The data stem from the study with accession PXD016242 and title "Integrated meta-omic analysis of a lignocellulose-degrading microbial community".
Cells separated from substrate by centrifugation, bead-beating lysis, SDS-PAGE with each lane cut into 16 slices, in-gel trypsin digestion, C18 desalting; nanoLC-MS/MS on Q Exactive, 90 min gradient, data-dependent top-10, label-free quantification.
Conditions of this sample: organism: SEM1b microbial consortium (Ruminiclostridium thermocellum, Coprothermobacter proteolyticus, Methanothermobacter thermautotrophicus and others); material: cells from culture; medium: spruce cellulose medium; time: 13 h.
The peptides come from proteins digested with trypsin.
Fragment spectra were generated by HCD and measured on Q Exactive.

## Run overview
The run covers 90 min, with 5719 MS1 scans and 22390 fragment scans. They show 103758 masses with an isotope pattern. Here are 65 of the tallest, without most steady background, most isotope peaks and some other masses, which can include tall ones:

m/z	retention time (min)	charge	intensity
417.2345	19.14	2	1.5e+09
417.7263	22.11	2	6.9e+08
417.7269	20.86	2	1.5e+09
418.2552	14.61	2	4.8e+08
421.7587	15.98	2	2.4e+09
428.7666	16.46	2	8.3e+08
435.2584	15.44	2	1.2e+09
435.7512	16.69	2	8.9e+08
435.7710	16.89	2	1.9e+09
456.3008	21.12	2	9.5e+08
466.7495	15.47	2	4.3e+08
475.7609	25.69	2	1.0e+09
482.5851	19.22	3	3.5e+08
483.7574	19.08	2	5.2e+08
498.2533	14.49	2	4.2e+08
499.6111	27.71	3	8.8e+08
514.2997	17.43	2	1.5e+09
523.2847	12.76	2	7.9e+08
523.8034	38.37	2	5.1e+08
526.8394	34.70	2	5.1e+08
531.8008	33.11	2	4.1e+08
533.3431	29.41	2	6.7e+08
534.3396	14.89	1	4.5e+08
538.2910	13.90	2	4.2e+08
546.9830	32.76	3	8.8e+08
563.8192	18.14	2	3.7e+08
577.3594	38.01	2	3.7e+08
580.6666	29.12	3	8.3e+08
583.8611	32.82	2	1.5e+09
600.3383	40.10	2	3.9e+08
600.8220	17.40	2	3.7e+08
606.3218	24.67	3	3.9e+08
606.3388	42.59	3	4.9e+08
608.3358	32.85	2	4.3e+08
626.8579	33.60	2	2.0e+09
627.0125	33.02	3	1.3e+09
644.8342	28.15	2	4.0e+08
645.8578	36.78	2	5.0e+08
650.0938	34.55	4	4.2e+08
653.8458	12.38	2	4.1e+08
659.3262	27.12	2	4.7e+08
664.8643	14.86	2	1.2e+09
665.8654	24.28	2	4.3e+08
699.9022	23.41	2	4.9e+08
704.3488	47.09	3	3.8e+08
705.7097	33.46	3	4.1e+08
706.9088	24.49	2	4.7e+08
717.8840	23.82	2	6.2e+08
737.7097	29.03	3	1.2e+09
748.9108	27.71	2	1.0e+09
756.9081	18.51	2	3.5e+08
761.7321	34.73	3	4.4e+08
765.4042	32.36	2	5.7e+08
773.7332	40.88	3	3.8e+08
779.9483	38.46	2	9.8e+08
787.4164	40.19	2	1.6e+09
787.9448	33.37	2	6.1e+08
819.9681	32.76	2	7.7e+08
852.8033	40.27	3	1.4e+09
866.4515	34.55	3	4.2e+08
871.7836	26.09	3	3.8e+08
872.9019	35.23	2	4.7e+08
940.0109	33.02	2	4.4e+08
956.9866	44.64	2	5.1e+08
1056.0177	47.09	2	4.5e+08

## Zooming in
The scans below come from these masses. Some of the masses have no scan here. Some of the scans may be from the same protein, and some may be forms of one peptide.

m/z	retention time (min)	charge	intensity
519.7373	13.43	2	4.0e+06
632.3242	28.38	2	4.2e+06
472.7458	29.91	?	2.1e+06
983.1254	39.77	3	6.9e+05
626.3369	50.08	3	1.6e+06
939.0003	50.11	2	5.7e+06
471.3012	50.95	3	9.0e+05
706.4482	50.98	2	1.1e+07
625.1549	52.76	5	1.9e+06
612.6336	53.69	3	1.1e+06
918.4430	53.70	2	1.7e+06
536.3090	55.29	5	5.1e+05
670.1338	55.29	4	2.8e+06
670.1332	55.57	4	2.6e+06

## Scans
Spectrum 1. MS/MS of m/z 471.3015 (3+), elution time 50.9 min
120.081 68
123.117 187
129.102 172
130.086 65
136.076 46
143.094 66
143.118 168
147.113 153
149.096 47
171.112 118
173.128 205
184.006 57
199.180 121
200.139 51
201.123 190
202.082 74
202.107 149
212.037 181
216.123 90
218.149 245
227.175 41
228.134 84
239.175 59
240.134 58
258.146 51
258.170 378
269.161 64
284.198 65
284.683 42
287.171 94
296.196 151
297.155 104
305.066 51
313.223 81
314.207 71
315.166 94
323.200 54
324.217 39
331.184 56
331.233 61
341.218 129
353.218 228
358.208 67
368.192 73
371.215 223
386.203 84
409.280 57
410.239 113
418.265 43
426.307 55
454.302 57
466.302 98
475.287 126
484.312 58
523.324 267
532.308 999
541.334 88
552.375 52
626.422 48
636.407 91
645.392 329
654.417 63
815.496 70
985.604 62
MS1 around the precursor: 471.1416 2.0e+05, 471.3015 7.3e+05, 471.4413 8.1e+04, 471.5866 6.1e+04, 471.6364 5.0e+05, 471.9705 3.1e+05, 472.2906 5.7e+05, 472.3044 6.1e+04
Ions assigned:
y1 +K 147.113
y2 +A 218.149
y3 +L 331.233
y4 +S 418.265
y5 +G 475.287
y6 +G 532.308
y7 +I 645.392
y7^2 323.200
y9 +GL 815.496
y11 +GL 985.604
b2 +IS 201.123
b3 +I 314.207
b5 +IG 484.312
b7 +LG 654.417
y1-H2O 129.102
y1-NH3 130.086
y2-H2O 200.139
y3-H2O 313.223
y6-NH3^2 258.146
y12-NH3^2 541.334
b3-H2O 296.196
b4-H2O 409.280
b5-H2O 466.302
b7-H2O 636.407
a2 173.128
a7 626.422
internal IG-CO 143.118
internal IG 171.112
internal II-CO 199.180
internal GGS 202.082
internal II 227.175
internal GLG 228.134
internal IIG 284.198
internal IGGS 315.166
internal IGLG 341.218
Peptide: ISIIGLGLIGGSLAK, 0.99
Protein: Prephenate dehydrogenase (Cthe_1796, A3DGD8, Acetivibrio thermocellus)

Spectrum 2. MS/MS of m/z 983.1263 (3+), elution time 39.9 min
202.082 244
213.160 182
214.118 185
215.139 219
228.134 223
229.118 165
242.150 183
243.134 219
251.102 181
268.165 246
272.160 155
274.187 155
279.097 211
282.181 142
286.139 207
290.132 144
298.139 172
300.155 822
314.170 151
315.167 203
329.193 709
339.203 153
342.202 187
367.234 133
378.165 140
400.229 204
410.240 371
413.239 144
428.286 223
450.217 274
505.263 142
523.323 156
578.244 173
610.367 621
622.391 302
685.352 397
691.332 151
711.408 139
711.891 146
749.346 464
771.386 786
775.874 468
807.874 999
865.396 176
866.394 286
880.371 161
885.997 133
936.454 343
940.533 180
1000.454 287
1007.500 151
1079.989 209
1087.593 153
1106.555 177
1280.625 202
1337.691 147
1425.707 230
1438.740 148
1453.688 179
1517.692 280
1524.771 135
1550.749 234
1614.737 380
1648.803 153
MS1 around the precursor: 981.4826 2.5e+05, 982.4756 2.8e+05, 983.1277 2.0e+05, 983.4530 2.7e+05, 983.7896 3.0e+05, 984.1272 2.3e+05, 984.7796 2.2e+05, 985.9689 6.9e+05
Ions assigned:
y5 505.263
y7 +PM[+15.9949] 749.346
y10 +GGH 1000.454
y14 1517.692
y15 +P 1614.737
y15^2 807.874
b3 +GEI 300.155
b4 +I 413.239
b6 +DY 691.332
y7-CH4SO 685.352
y10-CH4SO 936.454
y14-CH4SO 1453.688
y15-CH4SO 1550.749
y15-CH4SO^2 775.874
a3 272.160
internal IGG 228.134
internal NSL 315.167
internal IID 342.202
internal DYV 378.165
Peptide: GEIIDYVNSLDNPPC[+57.0215]FIGGHPM[+15.9949]AGTEK, 0.90
Protein: Prephenate dehydrogenase (Cthe_1796, A3DGD8, Acetivibrio thermocellus)

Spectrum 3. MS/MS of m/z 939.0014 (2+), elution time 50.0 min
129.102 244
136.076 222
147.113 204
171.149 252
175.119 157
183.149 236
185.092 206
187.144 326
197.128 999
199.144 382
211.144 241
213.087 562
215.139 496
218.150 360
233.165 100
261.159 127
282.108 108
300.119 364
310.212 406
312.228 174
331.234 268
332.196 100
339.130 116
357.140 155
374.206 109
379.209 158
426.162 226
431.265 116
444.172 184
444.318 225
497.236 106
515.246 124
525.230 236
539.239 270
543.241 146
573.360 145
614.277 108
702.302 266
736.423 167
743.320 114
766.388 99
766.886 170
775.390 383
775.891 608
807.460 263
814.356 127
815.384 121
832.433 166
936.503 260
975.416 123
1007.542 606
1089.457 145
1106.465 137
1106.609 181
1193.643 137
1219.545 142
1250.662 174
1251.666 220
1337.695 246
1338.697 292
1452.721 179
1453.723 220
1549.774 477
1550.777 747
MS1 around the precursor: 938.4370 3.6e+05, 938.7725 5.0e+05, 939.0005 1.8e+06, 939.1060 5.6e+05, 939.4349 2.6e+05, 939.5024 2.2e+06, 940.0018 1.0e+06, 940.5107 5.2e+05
Ions assigned:
y1 +K 147.113
y2 +A 218.150
y3 +L 331.234
y4 +L 444.318
y5 +E 573.360
y6 +Y 736.423
y7 +A 807.460
y8 +E 936.503
y9 +A 1007.542
y10 +V 1106.609
y11 +S 1193.643
y12 +G 1250.662
y13 +S 1337.695
y14 +D 1452.721
y15 +P 1549.774
y15^2 775.390
b2 +IT 215.139
y1-H2O 129.102
y15-H2O^2 766.388
b2-H2O 197.128
b3-H2O 310.212
a2 187.144
internal LP-CO 183.149
internal PD-CO 185.092
internal LP 211.144
internal PD 213.087
internal PDS-H2O 282.108
internal PDS 300.119
internal PDSG 357.140
internal PDSGS 444.172
internal PDSGSV 543.241
imm. Y 136.076
y15-H2O^2+i 766.886
y15^2+i 775.891
y12+i 1251.666
y13+i 1338.697
y14+i 1453.723
y15+i 1550.777
Peptide: ITLPDSGSVAEAYELLAK, 0.99
Protein: Prephenate dehydrogenase (Cthe_1796, A3DGD8, Acetivibrio thermocellus)

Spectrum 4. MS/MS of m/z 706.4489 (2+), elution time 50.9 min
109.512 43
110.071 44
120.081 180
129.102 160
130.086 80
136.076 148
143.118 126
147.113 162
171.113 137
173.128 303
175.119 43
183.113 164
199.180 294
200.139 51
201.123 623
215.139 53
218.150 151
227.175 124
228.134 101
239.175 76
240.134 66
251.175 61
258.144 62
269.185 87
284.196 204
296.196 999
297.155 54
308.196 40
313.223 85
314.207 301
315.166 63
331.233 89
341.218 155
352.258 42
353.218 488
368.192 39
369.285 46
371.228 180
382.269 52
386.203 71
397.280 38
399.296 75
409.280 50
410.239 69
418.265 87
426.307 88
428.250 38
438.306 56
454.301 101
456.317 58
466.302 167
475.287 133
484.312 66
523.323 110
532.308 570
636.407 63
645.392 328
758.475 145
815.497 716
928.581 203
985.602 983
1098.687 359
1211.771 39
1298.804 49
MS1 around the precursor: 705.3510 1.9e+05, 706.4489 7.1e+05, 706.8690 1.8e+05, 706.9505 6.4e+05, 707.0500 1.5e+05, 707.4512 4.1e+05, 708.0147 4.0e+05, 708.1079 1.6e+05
Same neutral mass as scan 1, at another charge and at about the same time. Recurring here: that scan's y2, y3, y4, y5, y6, y7, y9 and y11.
Ions assigned:
y1 +K 147.113
y2 +A 218.150
y3 +L 331.233
y4 +S 418.265
y5 +G 475.287
y6 +G 532.308
y7 +I 645.392
y8 +L 758.475
y9 +G 815.497
y10 +L 928.581
y11 +G 985.602
y12 +I 1098.687
y13 +I 1211.771
y14 +S 1298.804
b2 +IS 201.123
b3 +I 314.207
b5 +IG 484.312
y1-H2O 129.102
y1-NH3 130.086
y2-H2O 200.139
y3-H2O 313.223
y8-NH3^2 371.228
b2-H2O 183.113
b3-H2O 296.196
b4-H2O 409.280
b5-H2O 466.302
b7-H2O 636.407
a2 173.128
a5 456.317
internal IG-CO 143.118
internal IG 171.113
internal II-CO 199.180
internal II 227.175
internal GLG 228.134
internal GSL-H2O 240.134
internal GSL 258.144
internal IIG 284.196
internal IGGS 315.166
internal IGLG 341.218
internal IIGL 397.280
Peptide: ISIIGLGLIGGSLAK, 0.99
Protein: Prephenate dehydrogenase (Cthe_1796, A3DGD8, Acetivibrio thermocellus)

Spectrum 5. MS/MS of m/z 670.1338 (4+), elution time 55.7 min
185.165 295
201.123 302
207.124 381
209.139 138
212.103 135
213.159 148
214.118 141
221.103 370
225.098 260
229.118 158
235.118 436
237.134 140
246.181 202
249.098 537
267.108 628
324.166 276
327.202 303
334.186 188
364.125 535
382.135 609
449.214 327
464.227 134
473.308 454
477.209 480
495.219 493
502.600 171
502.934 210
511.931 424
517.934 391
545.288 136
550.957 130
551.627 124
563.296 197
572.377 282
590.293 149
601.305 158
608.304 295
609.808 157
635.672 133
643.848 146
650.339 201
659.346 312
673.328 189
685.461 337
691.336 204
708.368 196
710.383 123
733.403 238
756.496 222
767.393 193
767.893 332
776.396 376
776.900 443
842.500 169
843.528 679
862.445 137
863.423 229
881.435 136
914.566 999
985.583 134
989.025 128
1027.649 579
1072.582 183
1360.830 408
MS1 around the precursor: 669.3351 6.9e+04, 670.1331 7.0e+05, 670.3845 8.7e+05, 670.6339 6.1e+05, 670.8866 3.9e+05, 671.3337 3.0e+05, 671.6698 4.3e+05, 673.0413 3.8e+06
Ions assigned:
y2 +VK 246.181
y4 +NL 473.308
y5 +V 572.377
y6 +L 685.461
y7 +A 756.496
y8 +S 843.528
y9 +A 914.566
y10 +I 1027.649
y13 +PHV 1360.830
y16^2 +SHV 842.500
b2 +EH 267.108
b3 +D 382.135
b4 +I 495.219
b5 +I 608.304
b8 +TAT 881.435
b11^2 +ISH 609.808
b12^2 +V 659.346
b14^2 +PH 776.396
b14^3 517.934
b15^3 +V 550.957
b2-H2O 249.098
b3-H2O 364.125
b4-H2O 477.209
b5-H2O 590.293
b6-H2O 691.336
b8-H2O 863.423
b12-H2O^2 650.339
b14-H2O^2 767.393
internal VI-CO 185.165
internal IS 201.123
internal PH-CO 207.124
internal HV-CO 209.139
internal VI 213.159
internal VN 214.118
internal SH 225.098
internal DI 229.118
internal PH 235.118
internal HV 237.134
internal SHV 324.166
internal LVN 327.202
internal HVP 334.186
b14-H2O^2+i 767.893
b14^2+i 776.900
Peptide: EHDIITATISHVPHVIASALVNLVK, 0.99
Protein: Prephenate dehydrogenase (Cthe_1796, A3DGD8, Acetivibrio thermocellus)

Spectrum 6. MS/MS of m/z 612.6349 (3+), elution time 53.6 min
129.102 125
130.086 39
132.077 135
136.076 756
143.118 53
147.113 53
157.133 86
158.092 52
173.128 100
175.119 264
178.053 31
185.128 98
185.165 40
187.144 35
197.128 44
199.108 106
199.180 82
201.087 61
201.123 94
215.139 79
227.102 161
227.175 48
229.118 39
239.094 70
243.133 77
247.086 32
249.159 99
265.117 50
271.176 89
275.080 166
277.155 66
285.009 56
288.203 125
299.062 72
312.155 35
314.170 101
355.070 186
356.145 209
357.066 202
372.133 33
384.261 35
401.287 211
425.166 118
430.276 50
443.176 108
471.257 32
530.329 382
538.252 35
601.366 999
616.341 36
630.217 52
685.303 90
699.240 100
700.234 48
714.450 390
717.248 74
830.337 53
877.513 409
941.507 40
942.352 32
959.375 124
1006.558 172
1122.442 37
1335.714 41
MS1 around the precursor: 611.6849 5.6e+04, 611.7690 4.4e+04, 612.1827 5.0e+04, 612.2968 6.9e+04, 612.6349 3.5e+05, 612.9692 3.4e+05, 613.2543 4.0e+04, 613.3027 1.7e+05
Ions assigned:
y1 +R 175.119
y2 +I 288.203
y3 +I 401.287
y4 +E 530.329
y5 +A 601.366
y6 +L 714.450
y7 +Y 877.513
y8 +E 1006.558
y11 +ESL 1335.714
b2 +NC[+57.0215] 275.080
b3 +P 372.133
b5 +EE 630.217
b6 +S 717.248
b7 +L 830.337
b8 +E 959.375
b9 +Y 1122.442
y1-NH3 158.092
y2-NH3 271.176
y3-NH3 384.261
b6-H2O 699.240
b8-NH3 942.352
a2 247.086
internal LA-CO 157.133
internal SL-CO 173.128
internal LA 185.128
internal PE-CO 199.108
internal II-CO 199.180
internal AE 201.087
internal SL 201.123
internal LE-CO 215.139
internal PE 227.102
internal II 227.175
internal LE 243.133
internal YL-CO 249.159
internal YL 277.155
internal LAE 314.170
internal PEE 356.145
internal PEES 443.176
internal PEESLE 685.303
imm. Y 136.076
Peptide: NC[+57.0215]PEESLEYLAEIIR, 0.99
Protein: Prephenate dehydrogenase (Cthe_1796, A3DGD8, Acetivibrio thermocellus)

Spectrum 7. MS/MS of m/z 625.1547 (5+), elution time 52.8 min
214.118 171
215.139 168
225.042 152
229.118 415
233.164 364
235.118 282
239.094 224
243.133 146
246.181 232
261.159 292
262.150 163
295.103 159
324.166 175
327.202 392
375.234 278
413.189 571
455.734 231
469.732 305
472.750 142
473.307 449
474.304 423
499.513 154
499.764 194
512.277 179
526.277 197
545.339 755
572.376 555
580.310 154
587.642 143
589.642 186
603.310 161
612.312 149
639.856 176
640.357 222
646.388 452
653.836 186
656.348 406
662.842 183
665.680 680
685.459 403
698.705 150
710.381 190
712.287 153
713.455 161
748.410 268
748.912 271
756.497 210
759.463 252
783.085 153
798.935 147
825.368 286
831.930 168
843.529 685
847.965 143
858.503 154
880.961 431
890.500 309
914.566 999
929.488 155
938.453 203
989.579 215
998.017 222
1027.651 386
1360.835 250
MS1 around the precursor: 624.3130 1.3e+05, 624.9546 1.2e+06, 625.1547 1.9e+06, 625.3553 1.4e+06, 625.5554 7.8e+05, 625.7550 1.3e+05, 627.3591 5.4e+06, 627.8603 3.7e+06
Ions assigned:
y2 +VK 246.181
y4 +NL 473.307
y5 +V 572.376
y6 +L 685.459
y7 +A 756.497
y8 +S 843.529
y9 +A 914.566
y10 +I 1027.651
y13 +PHV 1360.835
b2 +LD 229.118
b7 825.368
b7^2 413.189
b8 +I 938.453
b8^2 469.732
b9^2 +I 526.277
b11^2 +TA 612.312
b12^2 +T 662.842
b16^2 880.961
b16^3 587.642
b17^2 +P 929.488
b18^2 +H 998.017
b18^3 665.680
b19^3 +V 698.705
b11-H2O^2 603.310
b12-H2O^2 653.836
b13-H2O^2 710.381
internal VN 214.118
internal IT 215.139
internal PH 235.118
internal SHV 324.166
internal LVN 327.202
Peptide: LDSKEHDIITATISHVPHVIASALVNLVK as its M+1 isotope, 0.99
Protein: Prephenate dehydrogenase (Cthe_1796, A3DGD8, Acetivibrio thermocellus)

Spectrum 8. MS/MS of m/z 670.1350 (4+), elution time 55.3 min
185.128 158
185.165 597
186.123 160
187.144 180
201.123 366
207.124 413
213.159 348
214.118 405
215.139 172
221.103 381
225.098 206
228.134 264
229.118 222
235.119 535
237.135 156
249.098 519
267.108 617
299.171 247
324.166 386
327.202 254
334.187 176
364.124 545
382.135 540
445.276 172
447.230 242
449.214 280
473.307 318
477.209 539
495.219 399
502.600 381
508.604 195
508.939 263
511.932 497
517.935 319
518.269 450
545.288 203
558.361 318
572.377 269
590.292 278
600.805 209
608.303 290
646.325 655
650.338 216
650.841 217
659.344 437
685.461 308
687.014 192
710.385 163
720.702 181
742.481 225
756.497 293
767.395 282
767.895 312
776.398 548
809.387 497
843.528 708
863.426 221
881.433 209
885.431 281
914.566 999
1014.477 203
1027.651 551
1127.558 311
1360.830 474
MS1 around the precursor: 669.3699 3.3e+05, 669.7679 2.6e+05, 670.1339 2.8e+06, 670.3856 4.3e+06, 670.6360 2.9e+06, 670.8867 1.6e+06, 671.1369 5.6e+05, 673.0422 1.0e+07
Same precursor as scan 5 and at about the same time. Shared peaks include that scan's y4, y5, y6, y7, y8, y9, y10 and y13.
Ions assigned:
y4 473.307
y5 +V 572.377
y6 +L 685.461
y7 +A 756.497
y8 +S 843.528
y9 +A 914.566
y10 +I 1027.651
y13 +PHV 1360.830
b2 +EH 267.108
b3 +D 382.135
b4 +I 495.219
b5 +I 608.303
b8 +TAT 881.433
b12^2 659.344
b14^2 +PH 776.398
b14^3 517.935
b2-H2O 249.098
b3-H2O 364.124
b4-H2O 477.209
b5-H2O 590.292
b8-H2O 863.426
b11-H2O^2 600.805
b12-H2O^2 650.338
b14-H2O^2 767.395
internal IA 185.128
internal VI-CO 185.165
internal VN-CO 186.123
internal IT-CO 187.144
internal IS 201.123
internal PH-CO 207.124
internal VI 213.159
internal VN 214.118
internal IT 215.139
internal SH 225.098
internal NL 228.134
internal DI 229.118
internal PH 235.119
internal HV 237.135
internal SHV 324.166
internal LVN 327.202
internal HVP 334.187
b14^3+i 518.269
b12-H2O^2+i 650.841
b14-H2O^2+i 767.895
Peptide: EHDIITATISHVPHVIASALVNLVK, 0.99
Protein: Prephenate dehydrogenase (Cthe_1796, A3DGD8, Acetivibrio thermocellus)

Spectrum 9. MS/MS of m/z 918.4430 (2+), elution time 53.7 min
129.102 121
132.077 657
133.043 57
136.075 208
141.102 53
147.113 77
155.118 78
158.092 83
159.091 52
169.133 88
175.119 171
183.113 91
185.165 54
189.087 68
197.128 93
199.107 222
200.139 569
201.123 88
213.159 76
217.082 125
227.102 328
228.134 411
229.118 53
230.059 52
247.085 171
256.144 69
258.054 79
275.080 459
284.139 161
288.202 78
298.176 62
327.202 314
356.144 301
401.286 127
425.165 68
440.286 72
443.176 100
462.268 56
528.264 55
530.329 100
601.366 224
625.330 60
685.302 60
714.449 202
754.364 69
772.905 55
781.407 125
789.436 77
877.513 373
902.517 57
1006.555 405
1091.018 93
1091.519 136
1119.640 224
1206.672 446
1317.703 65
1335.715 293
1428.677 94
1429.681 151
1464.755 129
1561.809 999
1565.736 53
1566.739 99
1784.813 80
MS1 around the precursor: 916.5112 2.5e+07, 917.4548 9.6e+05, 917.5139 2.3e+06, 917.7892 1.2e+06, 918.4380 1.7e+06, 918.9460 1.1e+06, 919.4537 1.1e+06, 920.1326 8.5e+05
Same neutral mass as scan 6, in a different charge state and at about the same time. Shared peaks include scan 6's y2, y3, y4, y5, y6, y7, y8 and y11.
Ions assigned:
y1 +R 175.119
y2 +I 288.202
y3 +I 401.286
y4 +E 530.329
y5 +A 601.366
y6 +L 714.449
y7 +Y 877.513
y8 +E 1006.555
y9 +L 1119.640
y10 +S 1206.672
y11 +E 1335.715
y12 +E 1464.755
y13 +P 1561.809
y13^2 781.407
b2 +NC[+57.0215] 275.080
y1-NH3 158.092
y11-H2O 1317.703
b2-NH3 258.054
a2 247.085
internal SL-H2O 183.113
internal ES-CO 189.087
internal PE-CO 199.107
internal SL 201.123
internal ES 217.082
internal PE 227.102
internal PEE 356.144
internal PEES 443.176
internal PEESLE 685.302
imm. C(cam) 133.043
imm. Y 136.075
Peptide: NC[+57.0215]PEESLEYLAEIIR, 0.99
Protein: Prephenate dehydrogenase (Cthe_1796, A3DGD8, Acetivibrio thermocellus)

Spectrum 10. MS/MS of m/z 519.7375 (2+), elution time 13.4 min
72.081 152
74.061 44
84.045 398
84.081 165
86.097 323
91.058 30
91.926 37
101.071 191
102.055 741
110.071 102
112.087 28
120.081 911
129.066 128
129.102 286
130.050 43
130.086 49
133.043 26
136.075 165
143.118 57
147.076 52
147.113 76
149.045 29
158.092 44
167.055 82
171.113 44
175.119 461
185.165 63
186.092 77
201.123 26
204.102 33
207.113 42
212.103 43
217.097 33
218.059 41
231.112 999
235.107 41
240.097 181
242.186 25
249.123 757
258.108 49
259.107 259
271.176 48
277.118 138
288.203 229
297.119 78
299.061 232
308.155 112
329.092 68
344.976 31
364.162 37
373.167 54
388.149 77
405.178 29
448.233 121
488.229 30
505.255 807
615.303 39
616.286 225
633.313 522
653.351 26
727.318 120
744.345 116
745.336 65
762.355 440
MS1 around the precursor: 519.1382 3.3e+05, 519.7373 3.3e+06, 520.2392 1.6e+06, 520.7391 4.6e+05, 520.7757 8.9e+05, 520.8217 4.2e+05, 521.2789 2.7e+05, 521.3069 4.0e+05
Ions assigned:
y1 +R 175.119
y2 +L 288.203
y3 +C[+57.0215] 448.233
y4 +G 505.255
y5 +Q 633.313
y6 +E 762.355
b2 +EF 277.118
y1-NH3 158.092
y2-NH3 271.176
y4-NH3 488.229
y5-NH3 616.286
y6-H2O 744.345
y6-NH3 745.336
y6-NH3^2 373.167
b2-H2O 259.107
b3-H2O 388.149
a1 102.055
a2 249.123
internal GC[+57.0215] 218.059
internal EQ-H2O 240.097
internal EQ 258.108
internal FEQ 405.178
imm. E-H2O 84.045
imm. L/I 86.097
imm. Q 101.071
imm. R-NH3 112.087
imm. F 120.081
imm. C(cam) 133.043
Peptide: EFEQGC[+57.0215]LR, 0.99
Protein: Prephenate dehydrogenase (Cthe_1796, A3DGD8, Acetivibrio thermocellus)

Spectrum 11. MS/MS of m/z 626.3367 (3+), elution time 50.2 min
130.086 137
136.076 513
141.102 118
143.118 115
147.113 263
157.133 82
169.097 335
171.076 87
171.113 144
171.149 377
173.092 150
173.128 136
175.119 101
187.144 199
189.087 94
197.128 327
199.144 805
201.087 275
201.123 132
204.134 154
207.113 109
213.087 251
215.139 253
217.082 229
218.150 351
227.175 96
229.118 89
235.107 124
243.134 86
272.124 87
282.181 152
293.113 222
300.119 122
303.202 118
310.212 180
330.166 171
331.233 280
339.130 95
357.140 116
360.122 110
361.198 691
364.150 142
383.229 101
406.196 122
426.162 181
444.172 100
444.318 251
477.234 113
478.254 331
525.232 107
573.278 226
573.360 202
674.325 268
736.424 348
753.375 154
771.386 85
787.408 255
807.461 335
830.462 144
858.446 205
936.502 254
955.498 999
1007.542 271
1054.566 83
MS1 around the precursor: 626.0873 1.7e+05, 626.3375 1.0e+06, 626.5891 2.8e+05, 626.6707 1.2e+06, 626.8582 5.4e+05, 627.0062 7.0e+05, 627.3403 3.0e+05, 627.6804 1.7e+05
The same neutral mass as scan 3, at another charge and at about the same time. The peaks in common include that scan's y2, y3, y4, y5, y6, y7, y8 and y9.
Ions assigned:
y1 +K 147.113
y2 +A 218.150
y3 +L 331.233
y4 +L 444.318
y5 +E 573.360
y6 +Y 736.424
y7 +A 807.461
y8 +E 936.502
y9 +A 1007.542
b2 +IT 215.139
b8 771.386
y1-NH3 130.086
y2-NH3 201.123
b2-H2O 197.128
b3-H2O 310.212
b8-H2O 753.375
a2 187.144
internal AEA 272.124
internal PDS 300.119
internal PDSG 357.140
internal EAY 364.150
internal YEL 406.196
internal PDSGS 444.172
internal AYEL 477.234
imm. Y 136.076
Peptide: ITLPDSGSVAEAYELLAK, 0.99
Protein: Prephenate dehydrogenase (Cthe_1796, A3DGD8, Acetivibrio thermocellus)

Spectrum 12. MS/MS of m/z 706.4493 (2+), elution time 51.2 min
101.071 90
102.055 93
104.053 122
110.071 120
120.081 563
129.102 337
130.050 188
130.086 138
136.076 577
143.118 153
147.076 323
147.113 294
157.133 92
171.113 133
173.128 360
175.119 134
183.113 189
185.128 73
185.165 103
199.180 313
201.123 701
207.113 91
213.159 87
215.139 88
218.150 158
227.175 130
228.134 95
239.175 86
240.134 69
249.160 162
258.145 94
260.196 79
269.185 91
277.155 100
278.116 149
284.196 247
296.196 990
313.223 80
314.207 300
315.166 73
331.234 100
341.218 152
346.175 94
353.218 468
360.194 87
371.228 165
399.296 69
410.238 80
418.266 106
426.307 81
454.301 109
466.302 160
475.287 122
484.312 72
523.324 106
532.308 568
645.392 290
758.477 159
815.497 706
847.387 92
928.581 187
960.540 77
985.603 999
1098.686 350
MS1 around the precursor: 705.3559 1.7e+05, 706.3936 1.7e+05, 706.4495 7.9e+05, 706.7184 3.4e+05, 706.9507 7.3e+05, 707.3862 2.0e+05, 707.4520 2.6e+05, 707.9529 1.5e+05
Same precursor as scan 4 and at about the same time. Shared peaks include scan 4's y5, y6, y7, y8, y9, y10, y11 and y12.
Ions assigned:
y1 +K 147.113
y2 +A 218.150
y3 +L 331.234
y4 +S 418.266
y5 +G 475.287
y6 +G 532.308
y7 +I 645.392
y8 +L 758.477
y9 +G 815.497
y10 +L 928.581
y11 +G 985.603
y12 +I 1098.686
b2 +IS 201.123
b3 +I 314.207
b5 +IG 484.312
y1-H2O 129.102
y1-NH3 130.086
y3-H2O 313.223
y8-NH3^2 371.228
b2-H2O 183.113
b3-H2O 296.196
b5-H2O 466.302
a2 173.128
internal IG-CO 143.118
internal LA-CO 157.133
internal IG 171.113
internal LA 185.128
internal II-CO 199.180
internal II 227.175
internal GLG 228.134
internal GSL-H2O 240.134
internal GSL 258.145
internal IIG 284.196
internal IGGS 315.166
internal IGLG 341.218
Peptide: ISIIGLGLIGGSLAK, 0.99
Protein: Prephenate dehydrogenase (Cthe_1796, A3DGD8, Acetivibrio thermocellus)

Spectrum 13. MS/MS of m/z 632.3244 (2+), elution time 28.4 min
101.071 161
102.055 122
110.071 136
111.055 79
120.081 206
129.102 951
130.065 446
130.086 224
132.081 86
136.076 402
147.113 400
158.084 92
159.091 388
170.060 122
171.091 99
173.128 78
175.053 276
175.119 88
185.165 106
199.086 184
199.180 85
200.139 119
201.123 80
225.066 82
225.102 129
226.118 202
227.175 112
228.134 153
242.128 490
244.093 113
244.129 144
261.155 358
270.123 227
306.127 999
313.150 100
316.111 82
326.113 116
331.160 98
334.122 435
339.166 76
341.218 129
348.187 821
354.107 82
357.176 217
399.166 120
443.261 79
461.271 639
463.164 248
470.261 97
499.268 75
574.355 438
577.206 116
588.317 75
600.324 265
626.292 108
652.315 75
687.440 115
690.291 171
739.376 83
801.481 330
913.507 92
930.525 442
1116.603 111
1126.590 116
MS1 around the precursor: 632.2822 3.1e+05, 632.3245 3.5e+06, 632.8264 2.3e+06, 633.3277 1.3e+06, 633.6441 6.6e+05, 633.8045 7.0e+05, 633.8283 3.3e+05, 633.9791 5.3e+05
Ions assigned:
y1 +K 147.113
y2 +N 261.155
y3 +S 348.187
y4 +L 461.271
y5 +I 574.355
y6 +I 687.440
y7 +N 801.481
y8 +E 930.525
y9 +W 1116.603
b2 +M[+15.9949]W 334.122
b3 +E 463.164
b4 +N 577.206
b5 +I 690.291
y1-H2O 129.102
y1-NH3 130.086
y2-NH3 244.129
y3-NH3 331.160
y4-H2O 443.261
b2-CH4SO 270.123
b2-H2O 316.111
b3-CH4SO 399.166
b5-CH4SO 626.292
b6-CH4SO 739.376
a2 306.127
precursor-CH4SO^2 600.324
internal LS-CO 173.128
internal II-CO 199.180
internal NI-CO 200.139
internal LS 201.123
internal II 227.175
internal NI 228.134
internal EN 244.093
internal ENI-H2O 339.166
internal NII 341.218
internal ENI 357.176
internal ENII 470.261
imm. E 102.055
imm. W 159.091
Peptide: M[+15.9949]WENIILSNK, 0.99
Protein: Prephenate dehydrogenase (Cthe_1796, A3DGD8, Acetivibrio thermocellus)

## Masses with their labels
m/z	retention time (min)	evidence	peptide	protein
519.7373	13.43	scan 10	EFEQGC[+57.0215]LR	Prephenate dehydrogenase (A3DGD8)
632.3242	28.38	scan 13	M[+15.9949]WENIILSNK	Prephenate dehydrogenase (A3DGD8)
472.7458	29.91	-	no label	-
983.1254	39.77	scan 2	GEIIDYVNSLDNPPC[+57.0215]FIGGHPM[+15.9949]AGTEK	Prephenate dehydrogenase (A3DGD8)
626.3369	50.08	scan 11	ITLPDSGSVAEAYELLAK	Prephenate dehydrogenase (A3DGD8)
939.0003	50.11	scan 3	ITLPDSGSVAEAYELLAK	Prephenate dehydrogenase (A3DGD8)
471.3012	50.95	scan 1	ISIIGLGLIGGSLAK	Prephenate dehydrogenase (A3DGD8)
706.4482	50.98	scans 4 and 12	ISIIGLGLIGGSLAK	Prephenate dehydrogenase (A3DGD8)
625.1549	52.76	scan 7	LDSKEHDIITATISHVPHVIASALVNLVK as its M+1 isotope	Prephenate dehydrogenase (A3DGD8)
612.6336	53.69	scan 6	NC[+57.0215]PEESLEYLAEIIR	Prephenate dehydrogenase (A3DGD8)
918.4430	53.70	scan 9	NC[+57.0215]PEESLEYLAEIIR	Prephenate dehydrogenase (A3DGD8)
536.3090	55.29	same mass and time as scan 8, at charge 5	EHDIITATISHVPHVIASALVNLVK	Prephenate dehydrogenase (A3DGD8)
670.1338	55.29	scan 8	EHDIITATISHVPHVIASALVNLVK	Prephenate dehydrogenase (A3DGD8)
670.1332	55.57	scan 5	EHDIITATISHVPHVIASALVNLVK	Prephenate dehydrogenase (A3DGD8)

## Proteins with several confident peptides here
- Scans 1, 2, 3, 4, 5, 6, 7, 8, 9, 10, 11, 12 and 13: 8 peptides of Prephenate dehydrogenase (Cthe_1796, A3DGD8, Acetivibrio thermocellus). These scans cover residues 6-20, 101-127, 150-164, 173-201, 231-240 and 332-357 of its 365 residues.